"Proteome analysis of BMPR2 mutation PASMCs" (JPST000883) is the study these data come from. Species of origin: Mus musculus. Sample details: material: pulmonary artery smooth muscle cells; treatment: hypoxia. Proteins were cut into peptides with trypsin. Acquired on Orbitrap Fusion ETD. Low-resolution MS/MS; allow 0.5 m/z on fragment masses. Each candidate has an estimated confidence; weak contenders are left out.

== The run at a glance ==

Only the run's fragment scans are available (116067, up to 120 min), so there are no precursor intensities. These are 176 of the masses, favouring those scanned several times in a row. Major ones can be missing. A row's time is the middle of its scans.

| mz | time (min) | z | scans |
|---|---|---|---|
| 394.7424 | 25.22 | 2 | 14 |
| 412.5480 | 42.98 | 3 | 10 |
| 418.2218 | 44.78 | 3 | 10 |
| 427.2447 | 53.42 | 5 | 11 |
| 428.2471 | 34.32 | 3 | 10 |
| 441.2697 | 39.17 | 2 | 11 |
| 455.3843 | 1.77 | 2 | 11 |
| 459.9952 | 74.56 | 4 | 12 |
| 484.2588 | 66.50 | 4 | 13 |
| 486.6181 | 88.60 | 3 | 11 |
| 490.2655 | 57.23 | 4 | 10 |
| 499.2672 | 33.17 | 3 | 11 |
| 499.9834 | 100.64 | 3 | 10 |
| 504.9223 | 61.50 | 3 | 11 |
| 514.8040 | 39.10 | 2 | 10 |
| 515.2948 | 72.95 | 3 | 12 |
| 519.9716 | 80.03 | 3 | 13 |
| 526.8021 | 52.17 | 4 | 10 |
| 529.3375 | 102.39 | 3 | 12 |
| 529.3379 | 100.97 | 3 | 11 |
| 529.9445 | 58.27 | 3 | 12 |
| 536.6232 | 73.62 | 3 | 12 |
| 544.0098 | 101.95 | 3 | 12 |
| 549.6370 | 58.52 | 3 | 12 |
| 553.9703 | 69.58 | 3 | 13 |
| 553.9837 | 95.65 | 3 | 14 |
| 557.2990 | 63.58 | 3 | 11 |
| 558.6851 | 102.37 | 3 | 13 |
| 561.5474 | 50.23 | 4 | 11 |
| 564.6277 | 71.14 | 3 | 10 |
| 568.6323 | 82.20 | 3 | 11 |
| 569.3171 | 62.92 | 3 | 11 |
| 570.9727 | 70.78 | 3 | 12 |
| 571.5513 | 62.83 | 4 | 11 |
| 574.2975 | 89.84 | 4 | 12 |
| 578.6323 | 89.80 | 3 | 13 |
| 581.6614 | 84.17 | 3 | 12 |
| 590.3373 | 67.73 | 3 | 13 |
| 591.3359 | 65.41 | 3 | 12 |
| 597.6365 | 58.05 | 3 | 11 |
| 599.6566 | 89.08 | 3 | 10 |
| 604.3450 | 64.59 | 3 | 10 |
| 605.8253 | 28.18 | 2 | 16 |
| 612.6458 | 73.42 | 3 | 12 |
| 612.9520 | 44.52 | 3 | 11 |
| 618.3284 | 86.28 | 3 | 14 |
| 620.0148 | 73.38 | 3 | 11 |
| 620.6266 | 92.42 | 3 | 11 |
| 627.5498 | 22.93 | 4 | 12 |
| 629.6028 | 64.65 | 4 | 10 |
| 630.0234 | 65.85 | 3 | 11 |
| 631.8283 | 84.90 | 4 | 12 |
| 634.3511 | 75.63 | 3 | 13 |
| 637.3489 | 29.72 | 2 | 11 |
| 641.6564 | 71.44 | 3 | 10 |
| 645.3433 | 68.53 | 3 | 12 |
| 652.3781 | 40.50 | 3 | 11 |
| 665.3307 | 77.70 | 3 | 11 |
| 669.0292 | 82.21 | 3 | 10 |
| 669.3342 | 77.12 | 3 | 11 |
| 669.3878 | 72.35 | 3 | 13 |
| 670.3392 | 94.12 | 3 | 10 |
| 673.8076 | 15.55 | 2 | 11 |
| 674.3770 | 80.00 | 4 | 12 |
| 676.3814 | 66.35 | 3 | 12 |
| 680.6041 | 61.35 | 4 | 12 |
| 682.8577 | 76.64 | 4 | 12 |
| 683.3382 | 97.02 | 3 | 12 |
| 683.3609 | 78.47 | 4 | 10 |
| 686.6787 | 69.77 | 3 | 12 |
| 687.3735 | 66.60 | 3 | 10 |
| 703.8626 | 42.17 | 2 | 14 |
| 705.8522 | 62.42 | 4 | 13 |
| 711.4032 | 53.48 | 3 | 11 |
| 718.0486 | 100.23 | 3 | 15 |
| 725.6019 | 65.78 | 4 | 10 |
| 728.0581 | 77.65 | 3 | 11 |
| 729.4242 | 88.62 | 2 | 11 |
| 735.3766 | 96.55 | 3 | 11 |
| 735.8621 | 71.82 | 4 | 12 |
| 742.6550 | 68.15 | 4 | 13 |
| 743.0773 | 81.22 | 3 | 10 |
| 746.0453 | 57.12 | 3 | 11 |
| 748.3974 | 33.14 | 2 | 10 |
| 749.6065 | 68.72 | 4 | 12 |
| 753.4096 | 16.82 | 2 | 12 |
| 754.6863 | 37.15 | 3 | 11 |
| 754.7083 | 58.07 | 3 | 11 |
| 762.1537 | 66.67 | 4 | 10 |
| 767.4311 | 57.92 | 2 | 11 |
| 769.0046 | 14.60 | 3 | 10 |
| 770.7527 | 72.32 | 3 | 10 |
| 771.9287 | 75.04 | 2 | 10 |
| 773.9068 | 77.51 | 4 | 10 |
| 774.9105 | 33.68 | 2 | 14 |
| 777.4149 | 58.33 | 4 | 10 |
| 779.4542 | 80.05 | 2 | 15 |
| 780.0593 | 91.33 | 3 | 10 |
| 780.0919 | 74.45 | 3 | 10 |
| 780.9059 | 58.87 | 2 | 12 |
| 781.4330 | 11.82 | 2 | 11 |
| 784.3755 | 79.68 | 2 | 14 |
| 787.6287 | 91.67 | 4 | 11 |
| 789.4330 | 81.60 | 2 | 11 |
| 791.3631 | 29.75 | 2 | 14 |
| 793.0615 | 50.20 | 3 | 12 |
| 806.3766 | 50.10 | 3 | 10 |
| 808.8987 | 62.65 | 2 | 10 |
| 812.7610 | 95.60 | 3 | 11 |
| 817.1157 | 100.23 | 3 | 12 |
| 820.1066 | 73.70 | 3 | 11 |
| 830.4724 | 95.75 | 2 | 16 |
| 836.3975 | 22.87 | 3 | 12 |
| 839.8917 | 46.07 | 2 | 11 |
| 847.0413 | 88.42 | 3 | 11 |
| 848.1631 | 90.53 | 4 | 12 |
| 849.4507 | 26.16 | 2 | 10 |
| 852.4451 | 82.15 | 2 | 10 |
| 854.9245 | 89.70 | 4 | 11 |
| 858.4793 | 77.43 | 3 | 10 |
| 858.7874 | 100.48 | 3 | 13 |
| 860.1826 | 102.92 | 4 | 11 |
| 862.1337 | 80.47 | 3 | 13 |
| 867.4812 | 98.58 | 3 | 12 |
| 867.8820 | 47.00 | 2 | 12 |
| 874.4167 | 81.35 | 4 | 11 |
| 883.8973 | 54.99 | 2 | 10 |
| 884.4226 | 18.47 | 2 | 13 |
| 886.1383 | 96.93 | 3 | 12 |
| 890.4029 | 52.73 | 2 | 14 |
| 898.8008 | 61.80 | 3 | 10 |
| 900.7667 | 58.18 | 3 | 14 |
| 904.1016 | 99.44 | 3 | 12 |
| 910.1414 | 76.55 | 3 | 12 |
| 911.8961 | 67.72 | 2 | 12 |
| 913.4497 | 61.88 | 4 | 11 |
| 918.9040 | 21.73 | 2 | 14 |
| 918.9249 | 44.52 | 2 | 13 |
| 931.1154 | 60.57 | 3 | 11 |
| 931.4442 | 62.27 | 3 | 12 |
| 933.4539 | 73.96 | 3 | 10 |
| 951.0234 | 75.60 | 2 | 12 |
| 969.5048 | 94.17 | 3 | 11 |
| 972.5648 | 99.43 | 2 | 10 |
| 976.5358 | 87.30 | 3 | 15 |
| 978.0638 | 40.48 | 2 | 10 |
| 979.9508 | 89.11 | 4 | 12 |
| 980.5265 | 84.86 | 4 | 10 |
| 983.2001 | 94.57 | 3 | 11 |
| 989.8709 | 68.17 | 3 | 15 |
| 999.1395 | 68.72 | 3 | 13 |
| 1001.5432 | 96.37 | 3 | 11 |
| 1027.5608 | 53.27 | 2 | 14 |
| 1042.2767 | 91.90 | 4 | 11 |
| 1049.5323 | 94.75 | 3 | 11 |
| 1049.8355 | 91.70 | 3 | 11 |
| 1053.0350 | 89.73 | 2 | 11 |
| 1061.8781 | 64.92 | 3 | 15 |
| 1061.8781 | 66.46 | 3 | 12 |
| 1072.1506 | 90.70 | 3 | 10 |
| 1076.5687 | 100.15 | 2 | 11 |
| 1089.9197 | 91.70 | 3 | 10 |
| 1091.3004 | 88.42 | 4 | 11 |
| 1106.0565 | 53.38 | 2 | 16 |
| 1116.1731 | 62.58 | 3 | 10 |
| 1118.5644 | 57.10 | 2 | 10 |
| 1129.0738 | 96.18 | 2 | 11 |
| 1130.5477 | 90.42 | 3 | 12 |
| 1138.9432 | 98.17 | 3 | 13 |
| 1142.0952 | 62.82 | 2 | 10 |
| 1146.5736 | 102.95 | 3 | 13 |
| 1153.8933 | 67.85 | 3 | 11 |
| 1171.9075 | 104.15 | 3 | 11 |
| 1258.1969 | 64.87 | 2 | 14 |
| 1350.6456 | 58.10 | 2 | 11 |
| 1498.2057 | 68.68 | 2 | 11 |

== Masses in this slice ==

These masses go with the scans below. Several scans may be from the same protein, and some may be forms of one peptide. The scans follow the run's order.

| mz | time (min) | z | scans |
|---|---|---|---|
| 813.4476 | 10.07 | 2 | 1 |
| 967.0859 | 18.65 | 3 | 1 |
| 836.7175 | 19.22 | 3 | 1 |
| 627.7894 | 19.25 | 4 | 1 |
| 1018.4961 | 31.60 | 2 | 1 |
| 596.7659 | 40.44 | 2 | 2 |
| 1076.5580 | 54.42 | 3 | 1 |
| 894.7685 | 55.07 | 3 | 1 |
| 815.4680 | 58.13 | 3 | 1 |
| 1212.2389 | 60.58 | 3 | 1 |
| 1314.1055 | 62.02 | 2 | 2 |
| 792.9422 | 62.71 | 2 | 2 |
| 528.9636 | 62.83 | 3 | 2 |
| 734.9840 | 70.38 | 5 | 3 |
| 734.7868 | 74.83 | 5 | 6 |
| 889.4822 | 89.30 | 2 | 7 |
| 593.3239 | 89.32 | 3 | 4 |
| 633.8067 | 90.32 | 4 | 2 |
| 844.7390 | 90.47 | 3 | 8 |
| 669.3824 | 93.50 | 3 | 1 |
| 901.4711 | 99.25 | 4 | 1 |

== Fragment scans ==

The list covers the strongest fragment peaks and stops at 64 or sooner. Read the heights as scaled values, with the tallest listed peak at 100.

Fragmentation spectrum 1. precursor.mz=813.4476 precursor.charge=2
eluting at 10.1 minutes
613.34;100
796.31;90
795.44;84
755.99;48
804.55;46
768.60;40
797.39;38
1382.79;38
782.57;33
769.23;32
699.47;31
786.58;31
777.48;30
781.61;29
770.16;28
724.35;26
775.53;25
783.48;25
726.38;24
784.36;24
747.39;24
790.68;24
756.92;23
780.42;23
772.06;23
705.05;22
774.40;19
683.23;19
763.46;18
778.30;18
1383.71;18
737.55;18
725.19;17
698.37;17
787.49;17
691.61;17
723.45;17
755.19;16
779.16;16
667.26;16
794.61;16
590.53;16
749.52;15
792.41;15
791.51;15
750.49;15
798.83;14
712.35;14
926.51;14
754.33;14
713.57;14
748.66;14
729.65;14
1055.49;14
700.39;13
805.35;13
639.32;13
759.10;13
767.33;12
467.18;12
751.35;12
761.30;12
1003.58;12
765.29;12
Ions assigned: y7 = 639.32 | y8 = 726.38 | y15^2 = 749.52 | y9-NH3 = 780.42 | y9 = 797.39 | precursor-H2O^2 = 804.55 | y10 = 926.51 | y11 = 1055.49 | b14 = 1382.79 | b14+i = 1383.71
Candidate: KVSKQEEASGGPLAPK (confidence 99%)

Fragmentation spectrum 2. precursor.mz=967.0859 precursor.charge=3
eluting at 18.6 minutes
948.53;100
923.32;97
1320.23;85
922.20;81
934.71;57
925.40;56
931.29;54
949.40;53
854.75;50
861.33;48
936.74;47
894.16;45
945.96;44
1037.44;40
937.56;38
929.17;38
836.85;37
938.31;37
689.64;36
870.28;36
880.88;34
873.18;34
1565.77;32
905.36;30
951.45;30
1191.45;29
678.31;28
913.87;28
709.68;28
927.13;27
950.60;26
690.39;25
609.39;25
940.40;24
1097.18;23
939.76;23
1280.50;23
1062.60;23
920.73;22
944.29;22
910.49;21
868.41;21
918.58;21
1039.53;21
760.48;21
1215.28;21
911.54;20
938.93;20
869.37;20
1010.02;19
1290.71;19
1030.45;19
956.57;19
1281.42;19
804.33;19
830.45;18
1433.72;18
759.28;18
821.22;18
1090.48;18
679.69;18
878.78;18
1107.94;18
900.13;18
Ions assigned: b15^2 = 759.28 | y26^3 = 923.32 | y11 = 1280.50 | y11+i = 1281.42 | y25^2 = 1320.23 | y14 = 1565.77
Candidate: MKSSSSVTTSEAHPSTPC(cam)SSDDSDLER selected as M+1 (confidence 55%); something else (confidence 45%)

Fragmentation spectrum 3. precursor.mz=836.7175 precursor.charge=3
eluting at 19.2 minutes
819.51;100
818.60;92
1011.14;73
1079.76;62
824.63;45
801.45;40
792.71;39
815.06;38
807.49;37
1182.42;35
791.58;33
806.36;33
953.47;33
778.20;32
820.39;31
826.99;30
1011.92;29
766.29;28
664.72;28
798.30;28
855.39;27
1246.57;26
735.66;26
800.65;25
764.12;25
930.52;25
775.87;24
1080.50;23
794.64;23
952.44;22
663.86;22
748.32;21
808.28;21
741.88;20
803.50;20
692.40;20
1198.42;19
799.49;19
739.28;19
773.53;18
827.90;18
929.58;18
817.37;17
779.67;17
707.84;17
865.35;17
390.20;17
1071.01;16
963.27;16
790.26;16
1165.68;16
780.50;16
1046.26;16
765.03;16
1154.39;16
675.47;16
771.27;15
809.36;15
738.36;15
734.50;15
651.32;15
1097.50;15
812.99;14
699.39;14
Ions assigned: b8^2 = 390.20 | b6 = 651.32 | y10^2 = 663.86 | y12^2 = 801.45 | b15-H2O^2 = 818.60 | y6 = 855.39 | y13^2 = 865.35 | y15^2 = 929.58 | y16^2 = 1011.14 | y17^2 = 1079.76 | y8-NH3 = 1080.50 | y8 = 1097.50 | b11 = 1182.42 | y9 = 1198.42
Candidate: AAAHHYGAQC(cam)DKTNKEFMLC(cam)R (confidence 99%)

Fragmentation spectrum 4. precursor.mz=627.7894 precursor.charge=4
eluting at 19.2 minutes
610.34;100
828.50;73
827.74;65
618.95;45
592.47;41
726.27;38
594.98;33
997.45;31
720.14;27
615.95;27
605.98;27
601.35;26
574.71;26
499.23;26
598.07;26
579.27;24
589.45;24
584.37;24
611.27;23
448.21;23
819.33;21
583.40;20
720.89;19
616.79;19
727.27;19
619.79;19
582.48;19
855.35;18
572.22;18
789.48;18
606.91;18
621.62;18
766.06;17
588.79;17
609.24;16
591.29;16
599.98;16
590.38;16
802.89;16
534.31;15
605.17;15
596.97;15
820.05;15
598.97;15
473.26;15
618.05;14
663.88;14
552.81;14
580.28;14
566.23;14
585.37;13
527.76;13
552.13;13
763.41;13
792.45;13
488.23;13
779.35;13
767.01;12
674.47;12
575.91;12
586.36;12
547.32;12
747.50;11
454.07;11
Ions assigned: y3 = 448.21 | b5 = 488.23 | b10^2 = 534.31 | y4 = 579.27 | y10^2 = 663.88 | y5 = 726.27 | y5+i = 727.27 | b14^2 = 763.41 | b8 = 779.35 | b15^2 = 827.74 | y6 = 855.35
Candidate: AAAHHYGAQC(cam)DKTNKEFMLC(cam)R (confidence 99%)

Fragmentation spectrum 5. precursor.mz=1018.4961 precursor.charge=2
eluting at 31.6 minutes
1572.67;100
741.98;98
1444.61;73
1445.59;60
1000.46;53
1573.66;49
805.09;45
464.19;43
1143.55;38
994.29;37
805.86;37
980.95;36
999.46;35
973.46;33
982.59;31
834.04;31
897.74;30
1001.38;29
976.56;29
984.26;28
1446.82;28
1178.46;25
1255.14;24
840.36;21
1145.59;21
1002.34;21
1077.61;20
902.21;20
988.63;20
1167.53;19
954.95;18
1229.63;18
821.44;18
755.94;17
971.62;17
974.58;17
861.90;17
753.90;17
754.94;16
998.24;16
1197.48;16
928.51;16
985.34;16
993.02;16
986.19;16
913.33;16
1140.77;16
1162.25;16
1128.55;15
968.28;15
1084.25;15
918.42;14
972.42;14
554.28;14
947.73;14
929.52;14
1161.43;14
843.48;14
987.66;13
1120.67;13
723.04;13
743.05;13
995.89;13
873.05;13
Ions assigned: y4 = 464.19 | b6 = 554.28 | y7 = 723.04 | y15^2 = 741.98 | y9 = 976.56 | y12 = 1229.63 | b17 = 1572.67 | b17+i = 1573.66
Candidate: (pyro)-QGAAQDPGVPGVRPSGDPGYK (confidence 90%)

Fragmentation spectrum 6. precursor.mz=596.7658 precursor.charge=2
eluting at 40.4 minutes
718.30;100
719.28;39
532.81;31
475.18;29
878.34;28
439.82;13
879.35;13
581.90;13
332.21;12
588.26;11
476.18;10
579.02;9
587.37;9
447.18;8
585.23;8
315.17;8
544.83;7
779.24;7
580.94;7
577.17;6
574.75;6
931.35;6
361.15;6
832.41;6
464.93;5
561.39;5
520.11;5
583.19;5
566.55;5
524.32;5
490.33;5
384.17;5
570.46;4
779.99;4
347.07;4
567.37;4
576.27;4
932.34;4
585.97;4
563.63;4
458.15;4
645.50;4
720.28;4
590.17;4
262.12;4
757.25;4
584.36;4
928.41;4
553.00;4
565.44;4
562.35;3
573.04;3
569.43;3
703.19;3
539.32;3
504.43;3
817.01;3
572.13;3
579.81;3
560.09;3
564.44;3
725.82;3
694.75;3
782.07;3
Ions assigned: y2 = 262.12 | b3 = 315.17 | y3 = 361.15 | y7^2 = 439.82 | a4 = 447.18 | b4 = 475.18 | b4+i = 476.18 | y4 = 490.33 | y8^2 = 532.81 | b5 = 572.13 | b6 = 703.19 | y6 = 718.30 | y6+i = 719.28 | b7 = 832.41 | y7 = 878.34 | y7+i = 879.35 | b8 = 931.35 | b8+i = 932.34
Candidate: AGWC(cam)PMEVSR (confidence 99%)

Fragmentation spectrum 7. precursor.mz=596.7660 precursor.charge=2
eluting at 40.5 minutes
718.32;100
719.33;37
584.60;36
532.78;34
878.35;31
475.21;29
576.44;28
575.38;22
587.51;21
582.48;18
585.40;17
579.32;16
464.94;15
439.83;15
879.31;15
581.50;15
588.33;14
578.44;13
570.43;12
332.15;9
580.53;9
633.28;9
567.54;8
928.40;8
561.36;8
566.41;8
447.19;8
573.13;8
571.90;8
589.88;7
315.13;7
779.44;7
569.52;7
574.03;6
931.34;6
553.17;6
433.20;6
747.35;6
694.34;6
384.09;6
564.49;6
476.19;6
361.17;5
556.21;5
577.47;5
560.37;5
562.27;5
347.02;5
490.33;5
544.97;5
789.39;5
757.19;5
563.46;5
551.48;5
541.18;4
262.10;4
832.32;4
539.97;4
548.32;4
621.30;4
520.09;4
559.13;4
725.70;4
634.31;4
The same precursor as scan 6 and at about the same time. The peaks in common include scan 6's b8, y2, y3, y4, y6, y7, y7^2 and y8^2.
Ions assigned: y2 = 262.10 | b3 = 315.13 | y3 = 361.17 | y7^2 = 439.83 | a4 = 447.19 | b4 = 475.21 | b4+i = 476.19 | y4 = 490.33 | y8^2 = 532.78 | precursor-H2O^2 = 587.51 | y5 = 621.30 | y6 = 718.32 | y6+i = 719.33 | b7 = 832.32 | y7 = 878.35 | y7+i = 879.31 | b8 = 931.34
Candidate: AGWC(cam)PMEVSR (confidence 99%)

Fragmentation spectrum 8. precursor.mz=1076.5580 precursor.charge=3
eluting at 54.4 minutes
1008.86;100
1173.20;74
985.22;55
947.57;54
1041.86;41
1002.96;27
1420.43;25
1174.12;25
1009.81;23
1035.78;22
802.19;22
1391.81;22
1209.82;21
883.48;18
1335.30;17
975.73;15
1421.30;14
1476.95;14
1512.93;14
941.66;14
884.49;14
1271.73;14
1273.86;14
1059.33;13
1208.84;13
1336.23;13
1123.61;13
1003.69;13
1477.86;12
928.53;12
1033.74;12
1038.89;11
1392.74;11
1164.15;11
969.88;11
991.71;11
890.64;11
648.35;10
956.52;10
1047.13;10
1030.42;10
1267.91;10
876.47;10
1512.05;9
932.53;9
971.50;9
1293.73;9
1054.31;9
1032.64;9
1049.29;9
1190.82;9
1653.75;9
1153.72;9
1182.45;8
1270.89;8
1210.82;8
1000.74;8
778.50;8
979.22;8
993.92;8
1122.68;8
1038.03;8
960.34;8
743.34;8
Ions assigned: b17^2 = 802.19 | y10 = 883.48 | b30^3 = 947.57 | b10 = 971.50 | b31^3 = 985.22 | b21^2 or b32^3 = 1008.86 | b33^3 = 1041.86 | b22^2 = 1059.33 | b23^2 = 1123.61 | b24^2 = 1173.20 | b13 = 1182.45 | b28^2 = 1335.30 | b29^2 = 1391.81 | b30^2 = 1420.43 | b31^2 = 1476.95
Candidate: TPSNLSGEGKGPGHSPVPSQTTEVPVGALGIAVS (confidence 90%)

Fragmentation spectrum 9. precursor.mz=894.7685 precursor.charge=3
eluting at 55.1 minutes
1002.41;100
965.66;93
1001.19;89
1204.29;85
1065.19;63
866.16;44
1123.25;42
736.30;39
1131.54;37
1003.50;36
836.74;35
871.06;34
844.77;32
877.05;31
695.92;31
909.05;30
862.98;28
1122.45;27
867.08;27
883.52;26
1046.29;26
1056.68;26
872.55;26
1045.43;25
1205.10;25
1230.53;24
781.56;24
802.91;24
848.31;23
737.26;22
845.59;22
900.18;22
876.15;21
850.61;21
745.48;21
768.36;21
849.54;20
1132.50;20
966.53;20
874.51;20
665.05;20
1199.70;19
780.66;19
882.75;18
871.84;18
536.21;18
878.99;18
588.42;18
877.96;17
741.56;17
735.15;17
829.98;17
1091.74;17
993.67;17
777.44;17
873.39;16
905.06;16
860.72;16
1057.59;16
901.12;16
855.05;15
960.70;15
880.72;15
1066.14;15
Ions assigned: b4-H2O = 536.21 | y13^2 = 695.92 | y14^2 = 745.48 | y16^2 = 844.77 | b7-H2O = 848.31 | y17^2 = 909.05 | y18^2 = 965.66 | y19^2 = 1001.19 | y20^2 = 1065.19 | b9 or y21^2 = 1122.45 | y22^2 = 1204.29
Candidate: QFYDQALQQAVMDDDANNAKAVVK (confidence 90%)

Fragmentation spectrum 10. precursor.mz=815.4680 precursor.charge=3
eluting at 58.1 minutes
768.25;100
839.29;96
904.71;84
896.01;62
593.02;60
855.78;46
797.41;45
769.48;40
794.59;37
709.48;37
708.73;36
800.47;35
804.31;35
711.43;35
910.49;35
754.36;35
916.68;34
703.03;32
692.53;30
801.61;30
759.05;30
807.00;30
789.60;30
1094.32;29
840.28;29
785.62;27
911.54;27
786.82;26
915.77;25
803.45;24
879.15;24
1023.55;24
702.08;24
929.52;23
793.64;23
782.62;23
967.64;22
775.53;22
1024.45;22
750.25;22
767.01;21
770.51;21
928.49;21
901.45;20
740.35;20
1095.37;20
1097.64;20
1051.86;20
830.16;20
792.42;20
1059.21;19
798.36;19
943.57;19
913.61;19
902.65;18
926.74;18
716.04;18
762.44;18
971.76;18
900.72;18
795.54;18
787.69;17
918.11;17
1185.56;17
Ions assigned: b13^2 or y7 = 711.43 | y8-H2O = 750.25 | y8 = 768.25 | y16^2 = 775.53 | b15^2 = 803.45 | y9 = 839.29 | y9+i = 840.28 | y10 = 910.49 | y11 = 1023.55 | y22^2 or y12 = 1094.32
Candidate: EKPGRDVLEPTQALAAGAVPILAK (confidence 90%)

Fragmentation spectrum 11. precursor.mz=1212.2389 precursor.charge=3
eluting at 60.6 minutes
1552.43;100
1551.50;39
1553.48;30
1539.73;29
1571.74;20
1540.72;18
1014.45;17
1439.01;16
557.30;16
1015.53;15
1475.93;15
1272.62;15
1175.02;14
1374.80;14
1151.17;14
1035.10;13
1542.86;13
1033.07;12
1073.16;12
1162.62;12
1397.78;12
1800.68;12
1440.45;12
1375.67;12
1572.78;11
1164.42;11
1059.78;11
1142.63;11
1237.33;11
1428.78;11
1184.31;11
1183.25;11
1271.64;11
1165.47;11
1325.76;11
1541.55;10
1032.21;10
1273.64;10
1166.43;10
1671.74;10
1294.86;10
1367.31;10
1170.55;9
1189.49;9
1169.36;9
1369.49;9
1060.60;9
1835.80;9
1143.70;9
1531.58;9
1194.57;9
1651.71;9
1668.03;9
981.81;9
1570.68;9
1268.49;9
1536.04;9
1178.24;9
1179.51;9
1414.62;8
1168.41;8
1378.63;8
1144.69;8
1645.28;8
Ions assigned: y5 = 557.30 | y26^3 = 1035.10 | b10 = 1162.62 | y21^2 = 1237.33 | y11 = 1272.62 | y11+i = 1273.64 | y22^2 = 1294.86 | b11 = 1325.76 | y23^2 = 1374.80 | y24^2 = 1439.01 | b26^2 = 1539.73 | y26^2 = 1551.50 | y14 or b13 = 1571.74 | y28^2 = 1651.71 | y16 = 1835.80
Candidate: ANFSLPEKC(cam)DYMDEVTYGELEKEEAQ(deam)PIVTK (confidence 30%); ANFSLPEKC(cam)DYMDEVTYGELEKEEAQPIVTK selected as M+1 (confidence 5%); something else (confidence 65%)
Either deamidation, or the instrument picked a heavier isotope.

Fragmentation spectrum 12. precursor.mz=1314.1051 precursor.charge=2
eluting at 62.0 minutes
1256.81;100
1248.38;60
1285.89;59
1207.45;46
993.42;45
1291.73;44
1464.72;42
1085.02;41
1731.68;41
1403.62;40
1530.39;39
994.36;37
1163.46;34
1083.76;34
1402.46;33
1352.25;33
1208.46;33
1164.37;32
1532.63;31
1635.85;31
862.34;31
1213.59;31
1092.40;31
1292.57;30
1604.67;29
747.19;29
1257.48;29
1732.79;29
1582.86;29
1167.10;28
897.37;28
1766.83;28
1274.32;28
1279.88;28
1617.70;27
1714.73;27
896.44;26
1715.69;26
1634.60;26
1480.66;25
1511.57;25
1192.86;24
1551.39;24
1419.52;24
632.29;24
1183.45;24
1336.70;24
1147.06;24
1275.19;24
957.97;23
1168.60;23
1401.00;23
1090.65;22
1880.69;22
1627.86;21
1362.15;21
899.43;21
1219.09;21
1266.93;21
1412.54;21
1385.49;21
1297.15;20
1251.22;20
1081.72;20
Ions assigned: y6 = 632.29 | y7 = 747.19 | y8 = 862.34 | b7 = 896.44 | y9 = 993.42 | y10 = 1092.40 | y11 = 1163.46 | y11+i = 1164.37 | y21^2 = 1207.45 | y22^2 = 1256.81 | b11 = 1336.70 | y13 = 1419.52 | b12 = 1464.72 | y14 = 1532.63 | b14-NH3 = 1617.70 | y16-NH3 = 1714.73 | y16-NH3+i = 1715.69 | y16 = 1731.68 | y16+i = 1732.79
Candidate: DVKQFYDQALQQAVMDDDANNAK (confidence 99%)

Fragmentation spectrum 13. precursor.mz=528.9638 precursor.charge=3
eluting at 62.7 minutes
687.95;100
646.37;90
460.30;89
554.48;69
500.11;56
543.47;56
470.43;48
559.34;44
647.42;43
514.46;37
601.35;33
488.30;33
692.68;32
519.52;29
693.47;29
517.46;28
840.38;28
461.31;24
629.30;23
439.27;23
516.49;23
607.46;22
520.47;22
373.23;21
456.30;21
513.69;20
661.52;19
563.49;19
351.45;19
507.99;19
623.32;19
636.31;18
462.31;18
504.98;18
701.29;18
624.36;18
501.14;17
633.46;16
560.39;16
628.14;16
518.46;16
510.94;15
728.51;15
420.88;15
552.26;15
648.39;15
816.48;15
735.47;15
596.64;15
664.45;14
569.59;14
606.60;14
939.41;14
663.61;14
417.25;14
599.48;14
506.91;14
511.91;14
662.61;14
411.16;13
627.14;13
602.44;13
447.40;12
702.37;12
Ions assigned: y3 = 373.23 | b7^2 = 420.88 | y4 = 460.30 | y4+i = 461.31 | b8^2 = 470.43 | y10^2 = 543.47 | b10-H2O^2 = 554.48 | y5 = 559.34 | y5+i = 560.39 | b10^2 = 563.49 | y6-NH3 = 629.30 | y11^2 = 636.31 | y6 = 646.37 | y6+i = 647.42 | y12^2 = 692.68 | b7 = 840.38 | b8 = 939.41
Candidate: TVLWPENVSVSVVR (confidence 99%)

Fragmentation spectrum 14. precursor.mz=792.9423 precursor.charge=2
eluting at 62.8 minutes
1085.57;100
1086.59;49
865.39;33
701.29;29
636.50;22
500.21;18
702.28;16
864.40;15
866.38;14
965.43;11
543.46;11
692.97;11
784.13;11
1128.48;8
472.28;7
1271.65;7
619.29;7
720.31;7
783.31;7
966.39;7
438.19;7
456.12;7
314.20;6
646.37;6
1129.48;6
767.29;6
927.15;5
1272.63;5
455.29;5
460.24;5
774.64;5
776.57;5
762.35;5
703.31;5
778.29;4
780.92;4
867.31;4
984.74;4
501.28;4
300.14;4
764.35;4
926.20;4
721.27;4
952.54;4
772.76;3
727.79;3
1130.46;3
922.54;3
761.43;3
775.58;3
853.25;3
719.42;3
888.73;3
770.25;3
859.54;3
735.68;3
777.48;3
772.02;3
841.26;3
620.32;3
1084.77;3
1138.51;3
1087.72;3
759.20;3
Same neutral mass as scan 13, in a different charge state and at about the same time. Shared peaks include scan 13's y4, y6, y10^2, y11^2 and y12^2.
Ions assigned: b3 = 314.20 | y4 = 460.24 | a4 = 472.28 | b4 = 500.21 | b4+i = 501.28 | y10^2 = 543.46 | y11^2 = 636.50 | y6 = 646.37 | y12^2 = 692.97 | precursor-H2O^2 = 784.13 | y8 = 859.54 | b8-NH3 = 922.54 | y10 = 1085.57 | y10+i = 1086.59 | y11 = 1271.65 | y11+i = 1272.63
Candidate: TVLWPENVSVSVVR (confidence 90%)

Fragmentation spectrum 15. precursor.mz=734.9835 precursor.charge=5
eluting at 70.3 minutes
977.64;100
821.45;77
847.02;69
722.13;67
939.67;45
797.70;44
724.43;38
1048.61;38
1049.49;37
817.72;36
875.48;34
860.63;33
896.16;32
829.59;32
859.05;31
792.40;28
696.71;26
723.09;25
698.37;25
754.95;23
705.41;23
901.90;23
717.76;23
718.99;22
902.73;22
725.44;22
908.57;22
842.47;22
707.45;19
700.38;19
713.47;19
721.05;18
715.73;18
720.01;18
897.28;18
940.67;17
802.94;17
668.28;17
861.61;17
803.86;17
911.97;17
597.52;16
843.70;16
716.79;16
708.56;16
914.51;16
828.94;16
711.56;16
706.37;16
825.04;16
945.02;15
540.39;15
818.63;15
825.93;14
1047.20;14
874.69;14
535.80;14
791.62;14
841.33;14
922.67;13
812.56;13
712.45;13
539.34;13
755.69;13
Ions assigned: b5 = 540.39 | b7-H2O = 724.43 | b7-H2O+i = 725.44 | b14^2 or y22^3 = 754.95 | y7 = 792.40 | y23^3 = 797.70 | y24^3 or b8-H2O = 821.45 | y25^3 = 859.05 | y16^2 = 860.63 | y17^2 = 896.16 | y18^2 = 939.67
Candidate: QSKPVTTPEEIAQVATISAN(deam)GDKDIGNIISDAMKK (confidence 90%); QSKPVTTPEEIAQVATISANGDKDIGN(deam)IISDAMKK (confidence 5%)
The fragments leave the site open.

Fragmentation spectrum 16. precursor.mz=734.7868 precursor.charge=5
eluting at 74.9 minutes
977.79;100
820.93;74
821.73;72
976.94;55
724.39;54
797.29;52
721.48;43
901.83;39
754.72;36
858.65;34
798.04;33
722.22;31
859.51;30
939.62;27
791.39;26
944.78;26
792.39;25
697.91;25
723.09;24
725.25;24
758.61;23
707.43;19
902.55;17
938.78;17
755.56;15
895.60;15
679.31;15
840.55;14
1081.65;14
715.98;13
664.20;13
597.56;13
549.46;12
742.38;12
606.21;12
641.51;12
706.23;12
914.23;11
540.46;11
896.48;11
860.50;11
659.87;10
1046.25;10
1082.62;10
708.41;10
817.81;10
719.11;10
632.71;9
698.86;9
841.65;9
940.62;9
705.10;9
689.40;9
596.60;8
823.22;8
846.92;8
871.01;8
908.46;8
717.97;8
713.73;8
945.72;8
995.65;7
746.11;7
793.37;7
Ions assigned: b10^2 = 549.46 | b6 or b12^2 = 641.51 | y6 = 679.31 | y21^3 = 721.48 | b7-H2O = 724.39 | b7-H2O+i = 725.25 | b7 = 742.38 | y22^3 or b14^2 = 754.72 | y23^3 = 797.29 | y24^3 = 820.93 | y25^3 = 858.65 | y17^2 = 895.60 | y26^3 = 901.83 | b19^2 or y28^3 = 976.94 | y19^2 = 995.65 | y20^2 = 1046.25 | y21^2 = 1081.65
Candidate: QSKPVTTPEEIAQVATISANGDKDIGNIISDAMKK (confidence 99%)

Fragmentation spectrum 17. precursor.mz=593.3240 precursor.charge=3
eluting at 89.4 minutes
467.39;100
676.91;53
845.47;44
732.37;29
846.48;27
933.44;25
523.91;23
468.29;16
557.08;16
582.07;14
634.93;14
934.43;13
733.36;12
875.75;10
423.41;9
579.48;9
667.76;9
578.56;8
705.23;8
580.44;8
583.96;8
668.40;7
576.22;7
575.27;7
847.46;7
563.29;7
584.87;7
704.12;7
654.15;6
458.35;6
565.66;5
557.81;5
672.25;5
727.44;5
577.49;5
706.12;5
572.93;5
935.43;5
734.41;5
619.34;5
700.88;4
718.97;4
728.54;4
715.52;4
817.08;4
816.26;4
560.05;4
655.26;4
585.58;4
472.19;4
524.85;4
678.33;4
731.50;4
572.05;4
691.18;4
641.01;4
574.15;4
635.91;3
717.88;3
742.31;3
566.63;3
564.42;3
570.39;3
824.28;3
Ions assigned: b8^2 = 423.41 | y8^2 = 467.39 | b5 = 472.19 | y9^2 = 523.91 | y5 = 575.27 | b6 = 619.34 | b7 = 732.37 | b7+i = 733.36 | b8 = 845.47 | b8+i = 846.48 | y8 = 933.44 | y8+i = 934.43
Candidate: GPGLFFILPC(cam)TDSLIK (confidence 90%)

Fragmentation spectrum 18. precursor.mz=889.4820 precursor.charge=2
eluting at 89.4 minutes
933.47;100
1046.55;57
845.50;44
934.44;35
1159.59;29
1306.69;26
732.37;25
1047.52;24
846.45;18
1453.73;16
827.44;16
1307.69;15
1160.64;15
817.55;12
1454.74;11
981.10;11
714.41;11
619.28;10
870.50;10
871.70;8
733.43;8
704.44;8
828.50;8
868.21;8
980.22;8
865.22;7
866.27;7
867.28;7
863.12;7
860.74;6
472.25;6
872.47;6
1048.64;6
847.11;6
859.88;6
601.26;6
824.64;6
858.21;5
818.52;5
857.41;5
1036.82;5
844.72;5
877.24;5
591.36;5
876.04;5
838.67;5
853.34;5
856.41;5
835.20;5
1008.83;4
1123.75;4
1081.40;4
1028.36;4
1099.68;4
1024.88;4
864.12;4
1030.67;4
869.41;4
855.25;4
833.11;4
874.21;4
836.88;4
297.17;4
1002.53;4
The same neutral mass as scan 17, in a different charge state and at about the same time. Recurring here: scan 17's b5, b6, b7, b8 and y8.
Ions assigned: a4 = 297.17 | b5 = 472.25 | a6 = 591.36 | b6-H2O = 601.26 | b6 = 619.28 | a7 = 704.44 | b7-H2O = 714.41 | b7 = 732.37 | b7+i = 733.43 | a8 = 817.55 | b8-H2O = 827.44 | b8-H2O+i = 828.50 | b8 = 845.50 | b8+i = 846.45 | y8 = 933.47 | y8+i = 934.44 | y9 = 1046.55 | y9+i = 1047.52 | y10 = 1159.59 | y10+i = 1160.64 | y11 = 1306.69 | y11+i = 1307.69 | y12 = 1453.73 | y12+i = 1454.74
Candidate: GPGLFFILPC(cam)TDSLIK (confidence 90%)

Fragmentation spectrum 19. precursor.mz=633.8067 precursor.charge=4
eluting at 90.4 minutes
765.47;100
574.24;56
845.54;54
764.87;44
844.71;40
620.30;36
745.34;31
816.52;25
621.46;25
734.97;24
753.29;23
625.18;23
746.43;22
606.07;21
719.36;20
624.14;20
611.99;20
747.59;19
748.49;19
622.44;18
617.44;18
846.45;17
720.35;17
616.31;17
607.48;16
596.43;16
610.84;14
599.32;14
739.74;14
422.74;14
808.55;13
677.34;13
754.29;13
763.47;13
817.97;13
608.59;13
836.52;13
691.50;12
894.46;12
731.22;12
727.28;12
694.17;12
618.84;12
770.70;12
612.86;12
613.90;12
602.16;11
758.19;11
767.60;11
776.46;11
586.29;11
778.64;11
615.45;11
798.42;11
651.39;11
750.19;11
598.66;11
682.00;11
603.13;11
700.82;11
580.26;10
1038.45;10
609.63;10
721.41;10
Ions assigned: b6-NH3 = 599.32 | b6 = 616.31 | y5 = 620.30 | y12^2 = 677.34 | b13^2 = 691.50 | y6 = 719.36 | y13^2 = 734.97 | b7 = 745.34 | b15^2 = 776.46 | y14^2 = 816.52 | y15^2 = 844.71 | y16^2 = 894.46 | y9 = 1038.45
Candidate: ILQSSSEVGYDAMLGDFVNMVEK (confidence 90%)

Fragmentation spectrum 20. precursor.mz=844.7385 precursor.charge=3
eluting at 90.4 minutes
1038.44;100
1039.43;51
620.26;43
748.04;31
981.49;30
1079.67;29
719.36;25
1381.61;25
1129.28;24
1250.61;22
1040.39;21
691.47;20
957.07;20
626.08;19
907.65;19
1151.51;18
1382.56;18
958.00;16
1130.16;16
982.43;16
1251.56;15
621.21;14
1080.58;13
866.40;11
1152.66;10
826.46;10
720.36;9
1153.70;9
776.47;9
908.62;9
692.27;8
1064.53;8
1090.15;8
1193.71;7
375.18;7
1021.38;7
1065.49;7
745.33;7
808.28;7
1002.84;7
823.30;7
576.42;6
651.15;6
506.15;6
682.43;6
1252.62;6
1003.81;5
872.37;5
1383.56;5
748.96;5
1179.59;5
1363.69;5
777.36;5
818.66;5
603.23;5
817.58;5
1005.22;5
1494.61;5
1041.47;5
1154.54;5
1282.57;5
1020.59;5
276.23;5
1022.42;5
The same neutral mass as scan 19, at another charge and at about the same time. Shared peaks include that scan's b7, b13^2, b15^2, y5, y6 and y9.
Ions assigned: y2 = 276.23 | y3 = 375.18 | y4 = 506.15 | y10^2 = 576.42 | y5-NH3 = 603.23 | y5 = 620.26 | y5+i = 621.21 | b12^2 = 626.08 | b13-H2O^2 = 682.43 | b13^2 = 691.47 | y6 = 719.36 | y6+i = 720.36 | b7 = 745.33 | b14^2 = 748.04 | b15^2 = 776.47 | b8-H2O = 826.46 | y7 = 866.40 | b17^2 = 907.65 | b18^2 = 957.07 | y8 = 981.49 | y8+i = 982.43 | y9-NH3 = 1021.38 | y9-NH3+i = 1022.42 | y9 = 1038.44 | y9+i = 1039.43 | b10 = 1064.53 | b20^2 = 1079.67 | b21^2 = 1129.28 | y10 = 1151.51 | y10+i = 1152.66 | b11 = 1179.59 | b22^2 = 1193.71 | b12 = 1250.61 | b12+i = 1251.56 | y11 = 1282.57 | b13 = 1381.61 | b13+i = 1382.56 | b14 = 1494.61
Candidate: ILQSSSEVGYDAMLGDFVNMVEK (confidence 99%)

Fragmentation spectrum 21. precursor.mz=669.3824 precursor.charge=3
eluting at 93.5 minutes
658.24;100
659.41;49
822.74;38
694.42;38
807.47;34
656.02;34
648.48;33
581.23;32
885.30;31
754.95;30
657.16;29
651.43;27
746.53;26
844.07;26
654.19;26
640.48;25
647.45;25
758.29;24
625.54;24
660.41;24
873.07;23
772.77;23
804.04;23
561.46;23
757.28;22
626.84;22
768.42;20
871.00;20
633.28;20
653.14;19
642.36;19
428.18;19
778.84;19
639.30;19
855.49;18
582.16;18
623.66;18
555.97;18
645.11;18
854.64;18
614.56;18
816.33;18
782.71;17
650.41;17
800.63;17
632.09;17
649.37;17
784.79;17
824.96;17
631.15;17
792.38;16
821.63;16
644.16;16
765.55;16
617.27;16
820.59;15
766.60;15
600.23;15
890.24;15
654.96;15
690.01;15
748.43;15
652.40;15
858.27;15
Ions assigned: b11^2 = 561.46 | b6 = 581.23 | y10^2 = 600.23 | y5 = 658.24 | y5+i = 659.41 | b7 = 694.42 | y6 = 757.28 | b8 = 807.47 | b16^2 = 873.07 | y7 = 885.30
Candidate: SPLVAIIIQDAQVPLWDK (confidence 90%)

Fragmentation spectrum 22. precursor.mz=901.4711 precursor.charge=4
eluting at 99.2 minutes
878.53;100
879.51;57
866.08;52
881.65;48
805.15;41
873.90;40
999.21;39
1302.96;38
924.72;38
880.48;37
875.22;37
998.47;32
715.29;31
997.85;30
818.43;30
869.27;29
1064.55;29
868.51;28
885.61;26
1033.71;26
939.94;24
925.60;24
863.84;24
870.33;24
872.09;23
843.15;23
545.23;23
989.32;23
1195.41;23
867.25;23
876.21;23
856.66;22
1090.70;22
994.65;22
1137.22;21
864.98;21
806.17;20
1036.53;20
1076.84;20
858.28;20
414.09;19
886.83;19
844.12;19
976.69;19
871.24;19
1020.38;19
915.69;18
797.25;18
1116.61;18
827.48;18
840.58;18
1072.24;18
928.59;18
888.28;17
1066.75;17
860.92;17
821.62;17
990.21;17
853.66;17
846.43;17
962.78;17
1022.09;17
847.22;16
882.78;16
Ions assigned: y4 = 414.09 | y5 = 545.23 | y7 = 715.29 | y15^2 = 805.15 | b15^2 = 818.43 | b7 = 821.62 | y8 or y23^3 = 843.15 | b16-H2O^2 = 866.08 | b16^2 = 875.22 | y16^2 = 878.53 | b17-H2O^2 = 915.69 | b17^2 = 924.72 | b18^2 = 998.47
Candidate: YLQTLTTIAAEKNSTIVFPLPVDMLQGIMGSNH (confidence 90%)

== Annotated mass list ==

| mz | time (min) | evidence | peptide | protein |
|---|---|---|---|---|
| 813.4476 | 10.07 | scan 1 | KVSKQEEASGGPLAPK | Vasp |
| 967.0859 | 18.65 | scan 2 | MKSSSSVTTSEAHPSTPC(cam)SSDDSDLER selected as M+1 (uncertain) | Vasp, if the peptide is right |
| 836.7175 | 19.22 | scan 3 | AAAHHYGAQC(cam)DKTNKEFMLC(cam)R | Ndufa8 |
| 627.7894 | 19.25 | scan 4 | AAAHHYGAQC(cam)DKTNKEFMLC(cam)R | Ndufa8 |
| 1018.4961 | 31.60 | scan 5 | (pyro)-QGAAQDPGVPGVRPSGDPGYK | Il4r |
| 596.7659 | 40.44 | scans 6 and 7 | AGWC(cam)PMEVSR | Il4r |
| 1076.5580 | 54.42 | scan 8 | TPSNLSGEGKGPGHSPVPSQTTEVPVGALGIAVS | Il4r |
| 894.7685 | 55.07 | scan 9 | QFYDQALQQAVMDDDANNAKAVVK | Cd81 |
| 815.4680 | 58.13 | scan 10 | EKPGRDVLEPTQALAAGAVPILAK | Akap12 |
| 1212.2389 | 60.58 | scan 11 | ANFSLPEKC(cam)DYMDEVTYGELEKEEAQ(deam)PIVTK (only a guess) | Hnrnpul2, if the peptide is right |
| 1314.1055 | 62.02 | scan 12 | DVKQFYDQALQQAVMDDDANNAK | Cd81 |
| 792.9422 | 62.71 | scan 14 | TVLWPENVSVSVVR | Il4r |
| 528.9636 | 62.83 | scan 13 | TVLWPENVSVSVVR | Il4r |
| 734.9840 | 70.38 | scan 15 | QSKPVTTPEEIAQVATISAN(deam)GDKDIGNIISDAMKK (site uncertain) | Hspd1 |
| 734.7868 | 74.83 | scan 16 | QSKPVTTPEEIAQVATISANGDKDIGNIISDAMKK | Hspd1 |
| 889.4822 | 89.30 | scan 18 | GPGLFFILPC(cam)TDSLIK | Stom |
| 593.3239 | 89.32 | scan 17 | GPGLFFILPC(cam)TDSLIK | Stom |
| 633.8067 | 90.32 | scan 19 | ILQSSSEVGYDAMLGDFVNMVEK | Hspd1 |
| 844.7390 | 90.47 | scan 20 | ILQSSSEVGYDAMLGDFVNMVEK | Hspd1 |
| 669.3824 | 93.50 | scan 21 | SPLVAIIIQDAQVPLWDK | Il4r |
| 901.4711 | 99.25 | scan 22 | YLQTLTTIAAEKNSTIVFPLPVDMLQGIMGSNH | Stom |

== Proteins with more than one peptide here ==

- Scans 5, 6, 7, 8, 13, 14 and 21: 5 peptides of Interleukin-4 receptor subunit alpha (Il4r, P16382). These scans cover residues 273-290, 340-363, 584-604 and 777-810 of its 810 residues.
- Scans 9 and 12: 2 peptides of CD81 antigen (Cd81, P35762). These scans cover residues 122-148 of its 236 residues.
- Scans 15, 16, 19 and 20: 2 peptides of 60 kDa heat shock protein, mitochondrial (Hspd1, P63038). These scans cover residues 158-192 and 494-516 of its 573 residues.
- Scans 17, 18 and 22: 2 peptides of Stomatin (Stom, P54116). These scans cover residues 78-93 and 252-284 of its 284 residues.